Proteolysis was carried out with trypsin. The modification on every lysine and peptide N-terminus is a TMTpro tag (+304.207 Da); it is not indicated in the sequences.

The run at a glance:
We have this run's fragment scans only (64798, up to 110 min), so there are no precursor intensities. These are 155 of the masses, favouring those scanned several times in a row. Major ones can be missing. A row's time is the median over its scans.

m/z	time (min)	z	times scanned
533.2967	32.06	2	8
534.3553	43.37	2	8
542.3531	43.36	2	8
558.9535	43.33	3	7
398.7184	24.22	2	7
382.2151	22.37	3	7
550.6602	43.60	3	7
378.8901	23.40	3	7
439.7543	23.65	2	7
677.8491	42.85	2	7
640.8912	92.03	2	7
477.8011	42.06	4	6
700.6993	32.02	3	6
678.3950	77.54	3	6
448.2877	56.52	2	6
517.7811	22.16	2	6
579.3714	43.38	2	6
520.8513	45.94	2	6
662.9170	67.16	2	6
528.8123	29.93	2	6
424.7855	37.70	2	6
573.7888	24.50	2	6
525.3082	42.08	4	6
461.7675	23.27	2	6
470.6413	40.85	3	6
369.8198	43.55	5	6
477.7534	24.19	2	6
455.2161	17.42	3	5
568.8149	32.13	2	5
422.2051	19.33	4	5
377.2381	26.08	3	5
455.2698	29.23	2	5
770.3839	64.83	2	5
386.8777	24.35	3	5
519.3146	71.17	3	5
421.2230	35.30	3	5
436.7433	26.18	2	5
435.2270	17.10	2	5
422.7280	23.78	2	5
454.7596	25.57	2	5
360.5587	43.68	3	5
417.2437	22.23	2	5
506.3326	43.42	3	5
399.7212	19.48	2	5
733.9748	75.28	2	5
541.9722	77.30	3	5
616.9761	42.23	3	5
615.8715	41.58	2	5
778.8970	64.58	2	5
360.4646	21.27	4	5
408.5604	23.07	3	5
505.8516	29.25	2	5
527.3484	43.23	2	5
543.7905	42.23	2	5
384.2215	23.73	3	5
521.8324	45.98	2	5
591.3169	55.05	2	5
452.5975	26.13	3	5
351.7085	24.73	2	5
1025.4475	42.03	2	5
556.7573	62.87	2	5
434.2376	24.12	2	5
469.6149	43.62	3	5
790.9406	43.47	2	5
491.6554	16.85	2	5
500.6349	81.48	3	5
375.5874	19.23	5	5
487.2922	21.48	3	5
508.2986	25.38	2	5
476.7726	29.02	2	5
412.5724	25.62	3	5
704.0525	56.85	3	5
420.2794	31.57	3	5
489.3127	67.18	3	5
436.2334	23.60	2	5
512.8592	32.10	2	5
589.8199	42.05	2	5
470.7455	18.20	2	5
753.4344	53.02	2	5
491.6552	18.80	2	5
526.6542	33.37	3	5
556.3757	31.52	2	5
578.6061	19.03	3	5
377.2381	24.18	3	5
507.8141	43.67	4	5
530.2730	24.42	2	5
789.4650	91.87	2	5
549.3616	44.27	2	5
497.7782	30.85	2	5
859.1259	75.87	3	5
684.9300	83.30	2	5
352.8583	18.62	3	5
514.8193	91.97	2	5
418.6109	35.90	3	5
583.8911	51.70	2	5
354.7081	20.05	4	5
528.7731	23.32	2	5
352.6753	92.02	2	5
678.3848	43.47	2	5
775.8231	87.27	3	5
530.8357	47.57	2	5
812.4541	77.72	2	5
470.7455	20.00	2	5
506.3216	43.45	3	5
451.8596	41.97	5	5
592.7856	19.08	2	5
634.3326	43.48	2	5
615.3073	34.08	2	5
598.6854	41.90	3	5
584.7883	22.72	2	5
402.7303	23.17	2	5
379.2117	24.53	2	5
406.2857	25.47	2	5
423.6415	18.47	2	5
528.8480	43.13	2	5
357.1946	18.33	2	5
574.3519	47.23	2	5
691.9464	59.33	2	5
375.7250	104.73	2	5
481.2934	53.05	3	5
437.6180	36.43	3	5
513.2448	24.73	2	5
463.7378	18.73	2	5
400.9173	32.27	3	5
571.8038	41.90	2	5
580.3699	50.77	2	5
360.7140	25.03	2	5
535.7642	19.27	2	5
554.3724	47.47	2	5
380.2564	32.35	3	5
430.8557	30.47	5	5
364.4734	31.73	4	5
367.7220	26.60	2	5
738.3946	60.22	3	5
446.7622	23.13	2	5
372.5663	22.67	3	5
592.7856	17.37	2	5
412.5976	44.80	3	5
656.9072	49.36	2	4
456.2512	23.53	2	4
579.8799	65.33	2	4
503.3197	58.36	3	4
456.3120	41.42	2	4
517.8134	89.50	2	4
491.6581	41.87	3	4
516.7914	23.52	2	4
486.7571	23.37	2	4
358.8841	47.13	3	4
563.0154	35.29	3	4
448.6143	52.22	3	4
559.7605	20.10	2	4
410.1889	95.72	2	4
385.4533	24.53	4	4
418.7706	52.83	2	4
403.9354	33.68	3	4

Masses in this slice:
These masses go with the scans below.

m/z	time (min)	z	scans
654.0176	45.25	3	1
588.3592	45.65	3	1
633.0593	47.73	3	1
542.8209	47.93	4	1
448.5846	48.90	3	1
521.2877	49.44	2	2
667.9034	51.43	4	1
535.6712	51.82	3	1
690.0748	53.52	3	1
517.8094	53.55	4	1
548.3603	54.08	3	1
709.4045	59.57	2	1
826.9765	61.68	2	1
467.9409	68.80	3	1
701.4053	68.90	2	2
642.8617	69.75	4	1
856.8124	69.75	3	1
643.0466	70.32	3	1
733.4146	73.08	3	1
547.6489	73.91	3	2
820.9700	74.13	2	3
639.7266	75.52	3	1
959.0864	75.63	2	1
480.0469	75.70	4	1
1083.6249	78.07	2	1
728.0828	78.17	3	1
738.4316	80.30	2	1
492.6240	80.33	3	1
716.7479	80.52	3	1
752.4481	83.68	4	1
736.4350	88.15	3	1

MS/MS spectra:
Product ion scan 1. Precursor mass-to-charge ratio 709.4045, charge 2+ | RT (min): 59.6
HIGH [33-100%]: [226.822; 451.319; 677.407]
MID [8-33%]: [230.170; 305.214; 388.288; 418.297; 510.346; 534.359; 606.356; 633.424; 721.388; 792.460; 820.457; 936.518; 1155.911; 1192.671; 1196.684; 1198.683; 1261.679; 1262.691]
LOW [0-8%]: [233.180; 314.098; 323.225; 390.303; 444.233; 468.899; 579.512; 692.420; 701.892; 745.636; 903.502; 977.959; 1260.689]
What each peak is:
ion	m/z
cleaved tag	305.214
a1+	390.303
b1+	418.297
y1+	451.319
y2-CH4SO+	534.359
b3+	606.356
y3-CH4SO+	633.424
precursor-CH4SO++	677.407
b4+	721.388
a5+	792.460
b5+	820.457
y6-CH4SO+	936.518
Candidate: LGMDVM[Oxidation]K (prob. 0.80); else IGMDVM[Oxidation]K (prob. 0.20)
The sequence fits with Ile and with Leu.

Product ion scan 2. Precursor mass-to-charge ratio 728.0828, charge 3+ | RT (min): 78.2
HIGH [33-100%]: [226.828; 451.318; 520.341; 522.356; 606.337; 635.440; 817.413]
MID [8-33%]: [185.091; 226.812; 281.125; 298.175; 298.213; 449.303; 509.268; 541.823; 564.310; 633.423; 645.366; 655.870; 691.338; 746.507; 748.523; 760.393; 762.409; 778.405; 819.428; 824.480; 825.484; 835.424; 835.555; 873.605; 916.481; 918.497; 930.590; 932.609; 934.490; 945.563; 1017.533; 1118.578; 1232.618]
What each peak is:
ion	m/z
int. PS	185.091
int. PSL	298.175
int. LIA	298.213
y1+	451.318
y2+	522.356
b2+	564.310
y3+	635.440
b3-H2O+	645.366
y4+	748.523
b4-H2O+	760.393
b4+	778.405
b5-H2O+	817.413
b5+	835.424
y5+	835.555
b6-H2O+	916.481
y6+	932.609
b6+	934.490
b7-H2O+	1017.533
b8-H2O+	1118.578
b9-H2O+	1232.618
Candidate: GW[Oxidation]VDGVTTNPSLIAK (prob. 0.75)

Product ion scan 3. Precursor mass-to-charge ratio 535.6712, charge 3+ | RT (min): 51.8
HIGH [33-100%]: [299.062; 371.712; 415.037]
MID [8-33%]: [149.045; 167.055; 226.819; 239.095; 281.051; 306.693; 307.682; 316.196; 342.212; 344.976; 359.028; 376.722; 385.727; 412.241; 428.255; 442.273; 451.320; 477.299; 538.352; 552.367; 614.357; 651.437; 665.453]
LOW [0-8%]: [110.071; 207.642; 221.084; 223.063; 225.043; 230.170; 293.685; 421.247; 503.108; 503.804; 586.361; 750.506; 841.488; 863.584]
What each peak is:
ion	m/z
imm(H)	110.071
b3++	306.693
b4++	342.212
b5-H2O++	376.722
b5++	385.727
b6-H2O++	412.241
b6++	421.247
b1+	442.273
y1+	451.320
y2+	552.367
y3+	665.453
b6+	841.488
Candidate: HLGASAVITK (prob. 0.99)
Likely interfering peptide: TAHQLVLSK/3 at m/z 535.67, with b2+ 477.299, y2+ 538.352, b3+ 614.357, y3+ 651.437, y4+ 750.506, y5+ 863.584

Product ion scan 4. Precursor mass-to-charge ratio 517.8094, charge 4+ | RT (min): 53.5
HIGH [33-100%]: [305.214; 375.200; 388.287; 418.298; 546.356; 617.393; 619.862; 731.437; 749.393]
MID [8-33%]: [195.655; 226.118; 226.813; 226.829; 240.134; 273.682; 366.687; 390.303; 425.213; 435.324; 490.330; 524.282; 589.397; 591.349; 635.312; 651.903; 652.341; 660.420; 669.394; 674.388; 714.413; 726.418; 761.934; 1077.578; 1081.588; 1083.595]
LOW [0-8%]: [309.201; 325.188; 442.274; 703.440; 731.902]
What each peak is:
ion	m/z
int. PQ	226.118
cleaved tag	305.214
int. PQV	325.188
y6-NH3++	366.687
y6++	375.200
a1+	390.303
b1+	418.298
y3+	425.213
int. GK	490.330
y4+	524.282
b2+	546.356
a3+	589.397
y7++	591.349
b3+	617.393
y8++	619.862
y5-NH3+	635.312
b7-NH3++	651.903
y5+	652.341
b7++	660.420
y9++	669.394
a4+	703.440
b4-NH3+	714.413
y10++	726.418
b4+	731.437
y6+	749.393
y11++	761.934
Candidate: IQANVGKPQVSYR (prob. 0.99)

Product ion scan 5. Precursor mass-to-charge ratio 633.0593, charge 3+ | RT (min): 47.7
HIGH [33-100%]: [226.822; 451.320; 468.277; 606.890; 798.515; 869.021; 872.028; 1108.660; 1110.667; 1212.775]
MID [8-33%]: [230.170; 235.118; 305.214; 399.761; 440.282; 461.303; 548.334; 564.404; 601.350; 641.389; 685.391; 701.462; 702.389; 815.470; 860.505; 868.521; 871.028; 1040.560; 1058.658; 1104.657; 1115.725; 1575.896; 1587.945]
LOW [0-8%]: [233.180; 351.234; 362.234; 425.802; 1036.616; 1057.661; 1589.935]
What each peak is:
ion	m/z
cleaved tag	305.214
b1+	362.234
b2+	461.303
b3+	548.334
y8++	606.890
b4+	685.391
y7+	1115.725
y8+	1212.775
Candidate: GVSHPPINALKR (prob. 0.90)

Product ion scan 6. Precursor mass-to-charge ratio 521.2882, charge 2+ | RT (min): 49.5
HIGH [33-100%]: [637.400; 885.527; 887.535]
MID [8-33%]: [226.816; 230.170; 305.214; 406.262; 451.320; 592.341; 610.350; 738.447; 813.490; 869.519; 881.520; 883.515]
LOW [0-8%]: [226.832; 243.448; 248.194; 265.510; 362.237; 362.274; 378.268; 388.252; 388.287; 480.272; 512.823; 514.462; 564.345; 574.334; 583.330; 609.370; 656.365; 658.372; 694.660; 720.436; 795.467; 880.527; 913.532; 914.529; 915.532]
What each peak is: none made
Candidate: not identified

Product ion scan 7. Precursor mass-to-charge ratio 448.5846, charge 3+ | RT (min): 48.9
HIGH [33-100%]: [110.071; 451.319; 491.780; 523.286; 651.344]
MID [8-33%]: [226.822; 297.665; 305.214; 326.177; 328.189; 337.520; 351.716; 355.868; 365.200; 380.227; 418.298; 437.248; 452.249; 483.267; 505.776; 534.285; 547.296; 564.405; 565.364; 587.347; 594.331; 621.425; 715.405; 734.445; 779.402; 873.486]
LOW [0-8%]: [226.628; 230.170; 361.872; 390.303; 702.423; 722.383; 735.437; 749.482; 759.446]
What each peak is:
ion	m/z
imm(H)	110.071
cleaved tag	305.214
b3++	351.716
b4++	380.227
a1+	390.303
b1+	418.298
b5++	437.248
b6++	505.776
b7-H2O++	547.296
b2+	565.364
b3+	702.423
b4+	759.446
b5+	873.486
Candidate: LFHGNHTIT (prob. 0.99)
Likely interfering peptide: M[Oxidation]AAGAGIK/3 at m/z 448.27, with y1+ 451.319, b2+ 523.286, y2+ 564.405, y3+ 621.425, b4+ 651.344, b5+ 722.383, y5+ 749.482, b6+ 779.402

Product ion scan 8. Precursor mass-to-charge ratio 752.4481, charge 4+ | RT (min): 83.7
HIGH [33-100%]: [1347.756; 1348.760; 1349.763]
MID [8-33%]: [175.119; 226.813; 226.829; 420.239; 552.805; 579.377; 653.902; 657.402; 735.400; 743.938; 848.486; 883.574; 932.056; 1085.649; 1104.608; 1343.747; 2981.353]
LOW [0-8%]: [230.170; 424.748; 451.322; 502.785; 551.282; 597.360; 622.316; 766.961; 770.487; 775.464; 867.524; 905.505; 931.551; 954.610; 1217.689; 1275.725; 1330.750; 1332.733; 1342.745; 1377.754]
What each peak is:
ion	m/z
y1+	451.322
y3+	579.377
b6++	597.360
b7++	653.902
b10++	775.464
b12++	867.524
b13++	931.551
b13++ isotope	932.056
Candidate: AVNDGKLAATIAQLPDQIGAK (prob. 0.90)

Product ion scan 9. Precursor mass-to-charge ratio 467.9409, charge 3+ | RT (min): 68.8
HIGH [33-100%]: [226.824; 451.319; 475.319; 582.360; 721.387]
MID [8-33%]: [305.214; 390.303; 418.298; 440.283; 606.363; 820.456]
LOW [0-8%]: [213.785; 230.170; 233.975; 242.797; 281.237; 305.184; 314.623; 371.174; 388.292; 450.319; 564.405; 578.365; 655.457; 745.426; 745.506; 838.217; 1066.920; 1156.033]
What each peak is:
ion	m/z
cleaved tag	305.214
a1+	390.303
b1+	418.298
y1+	451.319
b2+	475.319
a3+	578.365
y2+	582.360
b3+	606.363
b4+	721.387
b5+	820.456
Candidate: LGMDVMK (prob. 0.80); else IGMDVMK (prob. 0.20)
The sequence fits with Ile and with Leu.

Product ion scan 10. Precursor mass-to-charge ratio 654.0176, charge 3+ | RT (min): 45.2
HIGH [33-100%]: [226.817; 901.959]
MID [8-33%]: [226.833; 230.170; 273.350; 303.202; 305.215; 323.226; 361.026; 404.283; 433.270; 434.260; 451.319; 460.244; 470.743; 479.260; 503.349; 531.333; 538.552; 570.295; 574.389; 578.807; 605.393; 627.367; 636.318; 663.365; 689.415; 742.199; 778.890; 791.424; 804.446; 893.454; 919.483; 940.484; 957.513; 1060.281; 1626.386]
What each peak is:
ion	m/z
cleaved tag	305.215
b1+	404.283
y8-NH3++	470.743
y8++	479.260
b2+	503.349
y4+	531.333
y10-NH3++	570.295
b3+	574.389
y10++	578.807
y11++	636.318
b4+	689.415
y14++	778.890
b5+	804.446
b14++	893.454
y8-NH3+	940.484
y8+	957.513
Candidate: VVADDQAPAEQ[Deamidated]SLRR (prob. 0.95)

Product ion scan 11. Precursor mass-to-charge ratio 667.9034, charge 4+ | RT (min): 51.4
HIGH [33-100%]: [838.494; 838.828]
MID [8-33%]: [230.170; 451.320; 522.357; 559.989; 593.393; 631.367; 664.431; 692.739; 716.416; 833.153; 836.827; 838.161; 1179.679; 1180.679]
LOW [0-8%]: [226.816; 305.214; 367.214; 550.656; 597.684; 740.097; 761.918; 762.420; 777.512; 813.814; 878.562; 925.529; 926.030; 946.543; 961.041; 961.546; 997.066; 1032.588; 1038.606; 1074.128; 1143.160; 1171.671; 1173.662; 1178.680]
What each peak is:
ion	m/z
cleaved tag	305.214
b4++	367.214
y1+	451.320
y2+	522.357
b10+++	559.989
y3+	593.393
b11+++	597.684
b12+++	631.367
y4+	664.431
b14+++	692.739
b15+++	716.416
b16+++	740.097
y5+	777.512
y6+	878.562
b12++	946.543
b14++	1038.606
b15++	1074.128
Candidate: TGRNPQTGKEITIAAAK (prob. 0.99)

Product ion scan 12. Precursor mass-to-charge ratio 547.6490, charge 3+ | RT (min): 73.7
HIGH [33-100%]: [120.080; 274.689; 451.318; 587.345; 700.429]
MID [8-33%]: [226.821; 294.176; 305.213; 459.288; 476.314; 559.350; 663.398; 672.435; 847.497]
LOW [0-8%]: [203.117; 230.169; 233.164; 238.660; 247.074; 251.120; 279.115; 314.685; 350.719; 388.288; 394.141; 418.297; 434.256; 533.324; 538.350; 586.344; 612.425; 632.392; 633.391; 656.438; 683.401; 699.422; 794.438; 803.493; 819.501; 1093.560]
What each peak is:
ion	m/z
imm(F)	120.080
int. MD	247.074
int. FM-CO	251.120
y2++	274.689
int. FM	279.115
cleaved tag	305.213
int. FMD	394.141
y1+	451.318
b2+	459.288
a3+	559.350
b3+	587.345
y3+	663.398
a4+	672.435
b4-NH3+	683.401
b4+	700.429
y4+	794.438
a5+	819.501
b5+	847.497
b7+	1093.560
Candidate: PGQLFMDPK (prob. 0.99)

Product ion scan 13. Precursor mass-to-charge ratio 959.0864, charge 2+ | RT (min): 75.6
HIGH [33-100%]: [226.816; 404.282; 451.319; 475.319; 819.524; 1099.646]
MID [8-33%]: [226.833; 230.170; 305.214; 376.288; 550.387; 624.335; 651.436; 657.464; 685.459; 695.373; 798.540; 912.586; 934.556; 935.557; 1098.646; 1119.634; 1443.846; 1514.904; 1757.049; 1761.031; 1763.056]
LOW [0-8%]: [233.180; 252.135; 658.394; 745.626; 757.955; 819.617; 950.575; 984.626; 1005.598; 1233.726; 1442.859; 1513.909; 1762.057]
What each peak is:
ion	m/z
cleaved tag	305.214
a1+	376.288
b1+	404.282
y1+	451.319
b2+	475.319
y2+	550.387
int. PLLNAD	624.335
y3+	651.436
a4+	657.464
b4+	685.459
b5+	798.540
y5+	819.524
b6+	912.586
y6+	934.556
y6+ isotope	935.557
precursor-NH3++	950.575
y7+	1005.598
b8+	1098.646
b8+ isotope	1099.646
y8+	1119.634
y11+	1442.859
y12+	1513.909
Candidate: VAPLLNADPATVK (prob. 0.99)

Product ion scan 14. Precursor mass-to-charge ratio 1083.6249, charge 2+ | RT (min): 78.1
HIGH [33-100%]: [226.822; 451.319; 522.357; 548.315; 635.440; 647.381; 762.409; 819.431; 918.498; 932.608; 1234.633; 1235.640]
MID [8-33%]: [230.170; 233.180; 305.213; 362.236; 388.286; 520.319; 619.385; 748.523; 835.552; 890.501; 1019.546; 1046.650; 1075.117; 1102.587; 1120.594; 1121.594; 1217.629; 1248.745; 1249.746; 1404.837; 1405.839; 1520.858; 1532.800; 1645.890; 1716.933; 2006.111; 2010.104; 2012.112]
What each peak is:
ion	m/z
cleaved tag	305.213
b1+	362.236
y1+	451.319
a2+	520.319
y2+	522.357
b2+	548.315
a3+	619.385
y3+	635.440
b3+	647.381
y4+	748.523
b4+	762.409
b5+	819.431
y5+	835.552
a6+	890.501
b6+	918.498
y6+	932.608
b7+	1019.546
y7+	1046.650
precursor-NH3++	1075.117
b8-H2O+	1102.587
b8+	1120.594
b9+	1234.633
b9+ isotope	1235.640
y9+	1248.745
y9+ isotope	1249.746
y11+	1404.837
y11+ isotope	1405.839
Candidate: GWVDGVTTNPSLIAK (prob. 0.99)

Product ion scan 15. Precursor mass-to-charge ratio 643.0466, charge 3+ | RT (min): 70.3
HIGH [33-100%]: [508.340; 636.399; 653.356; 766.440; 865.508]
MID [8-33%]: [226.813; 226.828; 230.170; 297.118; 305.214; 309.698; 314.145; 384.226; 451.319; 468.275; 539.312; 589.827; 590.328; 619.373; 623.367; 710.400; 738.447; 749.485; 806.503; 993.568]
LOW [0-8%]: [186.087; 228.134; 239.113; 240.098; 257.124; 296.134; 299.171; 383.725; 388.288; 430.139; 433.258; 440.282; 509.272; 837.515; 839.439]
What each peak is:
ion	m/z
int. AN	186.087
int. NL	228.134
int. QQ	257.124
int. ANL	299.171
cleaved tag	305.214
int. QQG	314.145
a1+	440.282
y1+	451.319
b1+	468.275
y2+	508.340
b2+	539.312
y3-NH3+	619.373
y3+	636.399
b3+	653.356
a4+	738.447
y4+	749.485
b4+	766.440
y5+	806.503
a5+	837.515
b5+	865.508
b6+	993.568
Candidate: YANLVQQGLQGK (prob. 0.99)

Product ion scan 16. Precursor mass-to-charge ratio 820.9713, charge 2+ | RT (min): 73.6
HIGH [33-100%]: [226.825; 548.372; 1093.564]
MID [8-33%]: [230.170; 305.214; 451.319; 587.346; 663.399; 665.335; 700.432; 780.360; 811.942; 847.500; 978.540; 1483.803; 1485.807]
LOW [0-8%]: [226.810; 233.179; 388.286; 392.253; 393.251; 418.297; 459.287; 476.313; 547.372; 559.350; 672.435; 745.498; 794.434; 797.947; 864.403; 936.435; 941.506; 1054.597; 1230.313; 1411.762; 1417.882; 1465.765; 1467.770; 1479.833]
The same neutral mass as scan 12, in a different charge state and at about the same time. Shared peaks include scan 12's b2+, b3+, b4+, b5+, b7+, y1+, y3+ and y4+.
What each peak is:
ion	m/z
cleaved tag	305.214
y1+	451.319
b2+	459.287
y2+	548.372
a3+	559.350
b3+	587.346
y3+	663.399
a4+	672.435
b4+	700.432
y4+	794.434
b5+	847.500
y5+	941.506
b6+	978.540
y6+	1054.597
b7+	1093.564
Candidate: PGQLFMDPK (prob. 0.99)

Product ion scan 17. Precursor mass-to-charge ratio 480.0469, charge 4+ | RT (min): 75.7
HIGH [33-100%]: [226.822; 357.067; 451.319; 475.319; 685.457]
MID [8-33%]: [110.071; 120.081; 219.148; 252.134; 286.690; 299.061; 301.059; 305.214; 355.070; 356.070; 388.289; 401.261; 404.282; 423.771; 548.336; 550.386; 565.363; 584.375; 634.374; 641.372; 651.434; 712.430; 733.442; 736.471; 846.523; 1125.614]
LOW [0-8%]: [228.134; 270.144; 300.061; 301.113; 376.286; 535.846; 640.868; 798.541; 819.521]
Same neutral mass as scan 13, in a different charge state and at about the same time. The peaks in common include scan 13's b1+, b2+, b4+, b5+, y1+, y2+, y3+ and y5+.
What each peak is:
ion	m/z
int. PAT-H2O	252.134
int. PAT	270.144
int. NAD	301.113
cleaved tag	305.214
a1+	376.286
y5-H2O++	401.261
b1+	404.282
y1+	451.319
b2+	475.319
y2+	550.386
y3+	651.434
b4+	685.457
b5+	798.541
y5+	819.521
Candidate: VAPLLNADPATVK (prob. 0.99)

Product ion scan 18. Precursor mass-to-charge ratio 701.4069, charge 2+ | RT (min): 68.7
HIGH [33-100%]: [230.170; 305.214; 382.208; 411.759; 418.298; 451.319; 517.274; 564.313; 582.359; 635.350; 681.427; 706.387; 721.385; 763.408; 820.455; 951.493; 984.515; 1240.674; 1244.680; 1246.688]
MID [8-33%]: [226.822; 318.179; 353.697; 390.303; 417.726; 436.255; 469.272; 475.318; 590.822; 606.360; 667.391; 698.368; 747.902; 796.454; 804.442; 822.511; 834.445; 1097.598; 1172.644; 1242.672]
What each peak is:
ion	m/z
cleaved tag	305.214
a1+	390.303
b1+	418.298
y1+	451.319
b2+	475.318
y2+	582.359
b3+	606.360
y3+	681.427
b4+	721.385
y4+	796.454
b5+	820.455
b6+	951.493
y6+	984.515
Candidate: LGMDVMK (prob. 0.80); else IGMDVMK (prob. 0.20)
The sequence fits with Ile and with Leu.

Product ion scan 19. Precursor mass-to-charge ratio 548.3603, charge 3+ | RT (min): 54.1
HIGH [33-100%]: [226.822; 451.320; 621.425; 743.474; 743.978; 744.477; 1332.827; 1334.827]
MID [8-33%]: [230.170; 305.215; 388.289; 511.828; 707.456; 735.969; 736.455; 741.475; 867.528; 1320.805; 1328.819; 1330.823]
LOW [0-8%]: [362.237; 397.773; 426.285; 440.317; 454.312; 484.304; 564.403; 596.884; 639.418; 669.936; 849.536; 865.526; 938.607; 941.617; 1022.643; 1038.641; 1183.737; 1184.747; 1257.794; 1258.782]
What each peak is:
ion	m/z
cleaved tag	305.215
b1+	362.237
b2++	397.773
y1+	451.320
b3++	454.312
b4++	511.828
y2+	564.403
b6++	596.884
y3+	621.425
y4+	736.455
y5+	849.536
b4+	1022.643
Candidate: GKIDGLK (prob. 0.99)

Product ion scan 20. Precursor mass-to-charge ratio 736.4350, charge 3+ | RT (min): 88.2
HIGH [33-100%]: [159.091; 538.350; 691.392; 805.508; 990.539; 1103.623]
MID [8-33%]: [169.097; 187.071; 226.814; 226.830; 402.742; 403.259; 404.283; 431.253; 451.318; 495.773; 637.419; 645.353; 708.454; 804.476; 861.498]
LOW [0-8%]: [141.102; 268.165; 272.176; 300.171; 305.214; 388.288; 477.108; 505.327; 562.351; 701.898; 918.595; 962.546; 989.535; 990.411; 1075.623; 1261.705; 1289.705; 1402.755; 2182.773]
What each peak is:
ion	m/z
int. PA-CO	141.102
imm(W)	159.091
int. PA	169.097
int. GE	187.071
int. PAV	268.165
int. IW-CO	272.176
int. IW	300.171
cleaved tag	305.214
y5++	403.259
b1+	404.283
y1+	451.318
b2+	505.327
y2+	538.350
b3+	562.351
y3+	637.419
b4+	691.392
y4+	708.454
b5+	804.476
y5+	805.508
b6+	861.498
y6+	918.595
a7+	962.546
b7+	990.539
a8+	1075.623
b8+	1103.623
a9+	1261.705
b9+	1289.705
Candidate: VTGEIGEIWLPAVSK (prob. 0.99)

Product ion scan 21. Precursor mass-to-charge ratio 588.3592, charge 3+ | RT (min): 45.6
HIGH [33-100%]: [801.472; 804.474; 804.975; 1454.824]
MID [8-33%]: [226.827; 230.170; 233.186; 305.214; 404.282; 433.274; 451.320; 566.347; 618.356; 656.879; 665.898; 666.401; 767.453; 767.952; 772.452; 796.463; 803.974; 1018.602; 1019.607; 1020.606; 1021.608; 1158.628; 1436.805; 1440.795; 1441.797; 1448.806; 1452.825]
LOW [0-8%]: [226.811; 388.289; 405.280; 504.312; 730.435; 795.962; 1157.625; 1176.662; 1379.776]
What each peak is:
ion	m/z
cleaved tag	305.214
a1+	405.280
b1+	433.274
y1+	451.320
b2+	504.312
y2+	566.347
b3+	618.356
b6++	656.879
y6++	665.898
y6++ isotope	666.401
Candidate: QANFKDK (prob. 0.90)

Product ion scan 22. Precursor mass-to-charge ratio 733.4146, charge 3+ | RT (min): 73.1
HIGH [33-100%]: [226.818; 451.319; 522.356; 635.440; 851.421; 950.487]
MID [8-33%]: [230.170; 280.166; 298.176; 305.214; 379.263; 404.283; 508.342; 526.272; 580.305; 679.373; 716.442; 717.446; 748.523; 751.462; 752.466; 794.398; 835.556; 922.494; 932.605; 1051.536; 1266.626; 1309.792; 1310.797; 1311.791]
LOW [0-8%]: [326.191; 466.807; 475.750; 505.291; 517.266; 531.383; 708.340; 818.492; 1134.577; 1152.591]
Compared with scan 14, the neutral mass is about 31.99 Da heavier. Recurring here: scan 14's y1+, y2+, y3+, y4+, y5+ and y6+. Shifted by that mass: that scan's b2+ to 580.305, b3+ to 679.373, b4+ to 794.398, b5+ to 851.421, b6+ to 950.487.
What each peak is:
ion	m/z
int. PSL-H2O	280.166
int. PSL	298.176
cleaved tag	305.214
y1+	451.319
y6++	466.807
y2+	522.356
b2+	580.305
y3+	635.440
b3+	679.373
y4+	748.523
b4+	794.398
y5+	835.556
b5+	851.421
a6+	922.494
y6+	932.605
b6+	950.487
b7+	1051.536
b8-H2O+	1134.577
b8+	1152.591
b9+	1266.626
Candidate: GW[Dioxidation]VDGVTTNPSLIAK (prob. 0.90)

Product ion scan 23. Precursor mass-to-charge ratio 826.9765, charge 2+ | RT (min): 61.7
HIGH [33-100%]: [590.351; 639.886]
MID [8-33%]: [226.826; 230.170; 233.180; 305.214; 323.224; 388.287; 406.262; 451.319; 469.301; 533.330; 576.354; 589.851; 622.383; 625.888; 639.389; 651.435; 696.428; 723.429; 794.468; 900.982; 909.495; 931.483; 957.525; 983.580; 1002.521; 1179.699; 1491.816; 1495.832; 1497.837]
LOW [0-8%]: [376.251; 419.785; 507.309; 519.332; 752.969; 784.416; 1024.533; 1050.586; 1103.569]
What each peak is:
ion	m/z
cleaved tag	305.214
b1+	406.262
y1+	451.319
b2+	507.309
y3+	651.435
b5+	784.416
b6+	931.483
y7+	983.580
b7+	1002.521
b8+	1103.569
Candidate: TTYGGFATVK (prob. 0.90)

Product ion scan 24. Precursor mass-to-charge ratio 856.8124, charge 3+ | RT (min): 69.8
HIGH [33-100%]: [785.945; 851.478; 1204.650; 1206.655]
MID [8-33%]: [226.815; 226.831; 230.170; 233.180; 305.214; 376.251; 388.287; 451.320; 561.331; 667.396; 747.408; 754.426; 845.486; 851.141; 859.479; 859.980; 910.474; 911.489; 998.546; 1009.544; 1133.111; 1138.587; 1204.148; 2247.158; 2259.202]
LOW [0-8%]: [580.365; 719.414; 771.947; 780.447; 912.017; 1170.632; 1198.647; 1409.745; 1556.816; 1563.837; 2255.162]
What each peak is:
ion	m/z
cleaved tag	305.214
b1+	376.251
y1+	451.320
b3+	561.331
y2+	580.365
y3+	667.396
a4+	719.414
b4+	747.408
y4+	754.426
y8++	780.447
b8++	785.945
precursor-NH3+++	851.141
y5+	851.478
b9++	859.479
b9++ isotope	859.980
b5+	910.474
y6+	998.546
b6+	1009.544
b7+	1138.587
Candidate: AGQWYVEKFPSSEK (prob. 0.99)

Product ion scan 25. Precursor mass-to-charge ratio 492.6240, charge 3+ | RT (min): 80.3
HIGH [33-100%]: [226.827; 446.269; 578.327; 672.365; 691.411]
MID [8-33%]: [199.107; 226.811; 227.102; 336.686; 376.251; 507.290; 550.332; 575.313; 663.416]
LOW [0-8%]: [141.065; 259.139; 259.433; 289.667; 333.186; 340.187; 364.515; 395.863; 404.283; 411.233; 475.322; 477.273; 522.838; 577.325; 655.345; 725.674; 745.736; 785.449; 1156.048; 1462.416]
What each peak is:
ion	m/z
int. PE-CO	199.107
int. PE	227.102
y2-NH3+	259.139
y3+	333.186
y6++	336.686
int. IPE	340.187
b1+	376.251
y4+	446.269
b2+	507.290
a3+	550.332
y5+	575.313
b3+	578.327
y6-NH3+	655.345
a4+	663.416
y6+	672.365
b4+	691.411
y7+	785.449
Candidate: AMALIPEIGTR (prob. 0.99)

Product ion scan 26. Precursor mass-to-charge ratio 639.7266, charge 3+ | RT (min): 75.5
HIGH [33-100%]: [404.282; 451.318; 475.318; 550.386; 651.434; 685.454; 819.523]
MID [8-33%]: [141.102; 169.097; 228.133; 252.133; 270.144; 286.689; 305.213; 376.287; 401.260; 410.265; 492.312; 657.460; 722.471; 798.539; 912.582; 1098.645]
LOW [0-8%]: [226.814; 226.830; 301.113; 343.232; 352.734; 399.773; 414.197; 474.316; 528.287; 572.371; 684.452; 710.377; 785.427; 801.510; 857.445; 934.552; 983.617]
Same neutral mass as scan 13, at another charge and at about the same time. Shared peaks include that scan's b5+, b6+, b8+, y1+, y2+, y3+, y5+ and y6+.
What each peak is:
ion	m/z
int. AP-CO	141.102
int. AP	169.097
int. LN	228.133
int. PAT-H2O	252.133
int. PAT	270.144
int. NAD	301.113
cleaved tag	305.213
y4-H2O++	352.734
a1+	376.287
y5-H2O++	401.260
b1+	404.282
y5++	410.265
int. LNAD	414.197
y1+	451.318
b2+	475.318
y2+	550.386
b3+	572.371
y3+	651.434
a4+	657.460
b4+	685.454
y4+	722.471
b5+	798.539
y5-H2O+	801.510
y5+	819.523
b6+	912.582
y6+	934.552
b7+	983.617
b8+	1098.645
Candidate: VAPLLNADPATVK (prob. 0.99)

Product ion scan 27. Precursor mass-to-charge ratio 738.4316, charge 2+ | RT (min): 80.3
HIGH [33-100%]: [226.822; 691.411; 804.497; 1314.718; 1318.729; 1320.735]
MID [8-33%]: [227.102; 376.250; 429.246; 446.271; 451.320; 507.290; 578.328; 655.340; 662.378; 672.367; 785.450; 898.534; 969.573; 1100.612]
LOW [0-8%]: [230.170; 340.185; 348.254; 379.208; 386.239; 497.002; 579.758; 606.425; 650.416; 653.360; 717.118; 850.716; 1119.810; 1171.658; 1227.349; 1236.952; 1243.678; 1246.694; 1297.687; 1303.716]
The same neutral mass as scan 25, at another charge and at about the same time. Shared peaks include scan 25's b1+, b2+, b3+, b4+, y4+, y6+ and y7+.
What each peak is:
ion	m/z
int. IPE	340.185
a1+	348.254
b1+	376.250
y4-NH3+	429.246
y4+	446.271
b2+	507.290
b3+	578.328
y6-NH3+	655.340
y6+	672.367
b4+	691.411
y7+	785.450
b5+	804.497
y8+	898.534
y9+	969.573
y10+	1100.612
Candidate: AMALIPEIGTR (prob. 0.99)

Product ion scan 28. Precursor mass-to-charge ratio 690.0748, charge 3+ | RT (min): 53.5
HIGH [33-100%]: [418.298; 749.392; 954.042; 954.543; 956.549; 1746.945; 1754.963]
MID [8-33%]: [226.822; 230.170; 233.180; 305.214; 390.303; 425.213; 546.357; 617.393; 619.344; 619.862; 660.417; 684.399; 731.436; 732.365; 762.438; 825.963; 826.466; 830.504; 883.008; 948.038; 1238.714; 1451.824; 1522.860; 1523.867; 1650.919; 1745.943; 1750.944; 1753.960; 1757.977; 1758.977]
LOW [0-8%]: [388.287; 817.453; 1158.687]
The same neutral mass as scan 4, at another charge and at about the same time. The peaks in common include that scan's b1+, b2+, b3+, b4+, b7++, y3+, y6+ and y8++.
What each peak is:
ion	m/z
cleaved tag	305.214
a1+	390.303
b1+	418.298
y3+	425.213
b2+	546.357
b3+	617.393
y8++	619.862
b7++	660.417
precursor-NH3+++	684.399
b4+	731.436
y6-NH3+	732.365
y6+	749.392
y12-NH3++	817.453
y12++	825.963
y12++ isotope	826.466
b5+	830.504
y8+	1238.714
y10+	1451.824
y11+	1522.860
y11+ isotope	1523.867
y12+	1650.919
Candidate: IQANVGKPQVSYR (prob. 0.99)

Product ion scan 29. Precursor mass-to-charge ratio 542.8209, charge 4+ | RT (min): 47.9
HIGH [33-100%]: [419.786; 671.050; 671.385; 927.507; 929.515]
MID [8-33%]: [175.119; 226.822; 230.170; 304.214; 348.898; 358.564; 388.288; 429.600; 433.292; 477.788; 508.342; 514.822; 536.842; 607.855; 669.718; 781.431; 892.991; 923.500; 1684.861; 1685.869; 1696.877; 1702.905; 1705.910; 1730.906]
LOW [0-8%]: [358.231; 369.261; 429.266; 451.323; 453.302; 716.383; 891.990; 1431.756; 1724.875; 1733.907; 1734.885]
What each peak is:
ion	m/z
y1+	175.119
y2++	304.214
b1++	369.261
b2++	433.292
y5++	477.788
b3++	514.822
b5++	607.855
y9++	716.383
b8++	781.431
y9+	1431.756
Candidate: KQYGEAFEKR (prob. 0.99)

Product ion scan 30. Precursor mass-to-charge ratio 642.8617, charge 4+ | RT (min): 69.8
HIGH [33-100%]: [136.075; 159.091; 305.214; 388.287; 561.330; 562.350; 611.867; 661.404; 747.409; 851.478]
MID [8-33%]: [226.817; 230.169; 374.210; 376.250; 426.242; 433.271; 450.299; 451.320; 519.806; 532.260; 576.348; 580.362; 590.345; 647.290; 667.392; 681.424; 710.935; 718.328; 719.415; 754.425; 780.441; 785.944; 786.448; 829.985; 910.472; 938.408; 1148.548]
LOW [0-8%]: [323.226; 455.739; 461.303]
Same neutral mass as scan 24, at another charge and at about the same time. The peaks in common include that scan's b5+, b8++, y1+, y2+, y3+, y4+, y5+ and y8++.
What each peak is:
ion	m/z
imm(Y)	136.075
imm(W)	159.091
cleaved tag	305.214
b1+	376.250
y5++	426.242
b2+	433.271
y1+	451.320
b3+	561.330
y2-H2O+	562.350
y2+	580.362
y3+	667.392
a4+	719.415
b4+	747.409
y4+	754.425
y8++	780.441
b8++	785.944
b8++ isotope	786.448
y9++	829.985
y5+	851.478
b5+	910.472
Candidate: AGQWYVEKFPSSEK (prob. 0.99)

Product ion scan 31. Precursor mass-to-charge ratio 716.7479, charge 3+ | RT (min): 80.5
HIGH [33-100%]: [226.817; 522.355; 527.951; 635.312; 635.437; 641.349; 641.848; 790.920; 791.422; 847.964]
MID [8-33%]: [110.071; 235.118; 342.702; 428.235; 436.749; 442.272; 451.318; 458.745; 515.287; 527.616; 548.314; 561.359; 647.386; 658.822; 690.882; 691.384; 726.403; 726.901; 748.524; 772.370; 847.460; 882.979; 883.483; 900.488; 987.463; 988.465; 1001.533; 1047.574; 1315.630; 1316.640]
Against scan 14, this peptide measures about 18.01 Da lighter. Recurring here: scan 14's b2+, b3+, y1+, y2+, y3+ and y4+. Moved by the same mass: scan 14's b6+ to 900.488, b7+ to 1001.533.
What each peak is:
ion	m/z
y1+	451.318
y2+	522.355
b2+	548.314
y3+	635.437
b3+	647.386
y4+	748.524
b6+	900.488
b7+	1001.533
Candidate: GWVD[Dehydrated]GVTTNPSLIAK (prob. 0.85)

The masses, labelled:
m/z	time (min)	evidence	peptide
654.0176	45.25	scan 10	VVADDQAPAEQ[Deamidated]SLRR
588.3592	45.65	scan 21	QANFKDK
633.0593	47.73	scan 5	GVSHPPINALKR
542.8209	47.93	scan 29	KQYGEAFEKR
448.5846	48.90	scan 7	LFHGNHTIT
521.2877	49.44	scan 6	unknown
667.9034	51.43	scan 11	TGRNPQTGKEITIAAAK
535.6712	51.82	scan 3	HLGASAVITK
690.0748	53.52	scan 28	IQANVGKPQVSYR
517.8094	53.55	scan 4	IQANVGKPQVSYR
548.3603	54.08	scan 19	GKIDGLK
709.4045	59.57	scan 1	LGMDVM[Oxidation]K (I or L uncertain)
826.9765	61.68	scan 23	TTYGGFATVK
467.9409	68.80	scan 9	LGMDVMK (I or L uncertain)
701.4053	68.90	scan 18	LGMDVMK (I or L uncertain)
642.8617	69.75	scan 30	AGQWYVEKFPSSEK
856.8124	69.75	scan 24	AGQWYVEKFPSSEK
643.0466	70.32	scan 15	YANLVQQGLQGK
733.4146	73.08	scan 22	GW[Dioxidation]VDGVTTNPSLIAK
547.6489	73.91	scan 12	PGQLFMDPK
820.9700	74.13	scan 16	PGQLFMDPK
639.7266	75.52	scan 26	VAPLLNADPATVK
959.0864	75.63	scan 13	VAPLLNADPATVK
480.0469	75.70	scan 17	VAPLLNADPATVK
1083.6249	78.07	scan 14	GWVDGVTTNPSLIAK
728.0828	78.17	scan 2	GW[Oxidation]VDGVTTNPSLIAK (uncertain)
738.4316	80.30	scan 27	AMALIPEIGTR
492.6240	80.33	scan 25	AMALIPEIGTR
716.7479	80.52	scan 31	GWVD[Dehydrated]GVTTNPSLIAK
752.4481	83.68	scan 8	AVNDGKLAATIAQLPDQIGAK
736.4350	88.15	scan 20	VTGEIGEIWLPAVSK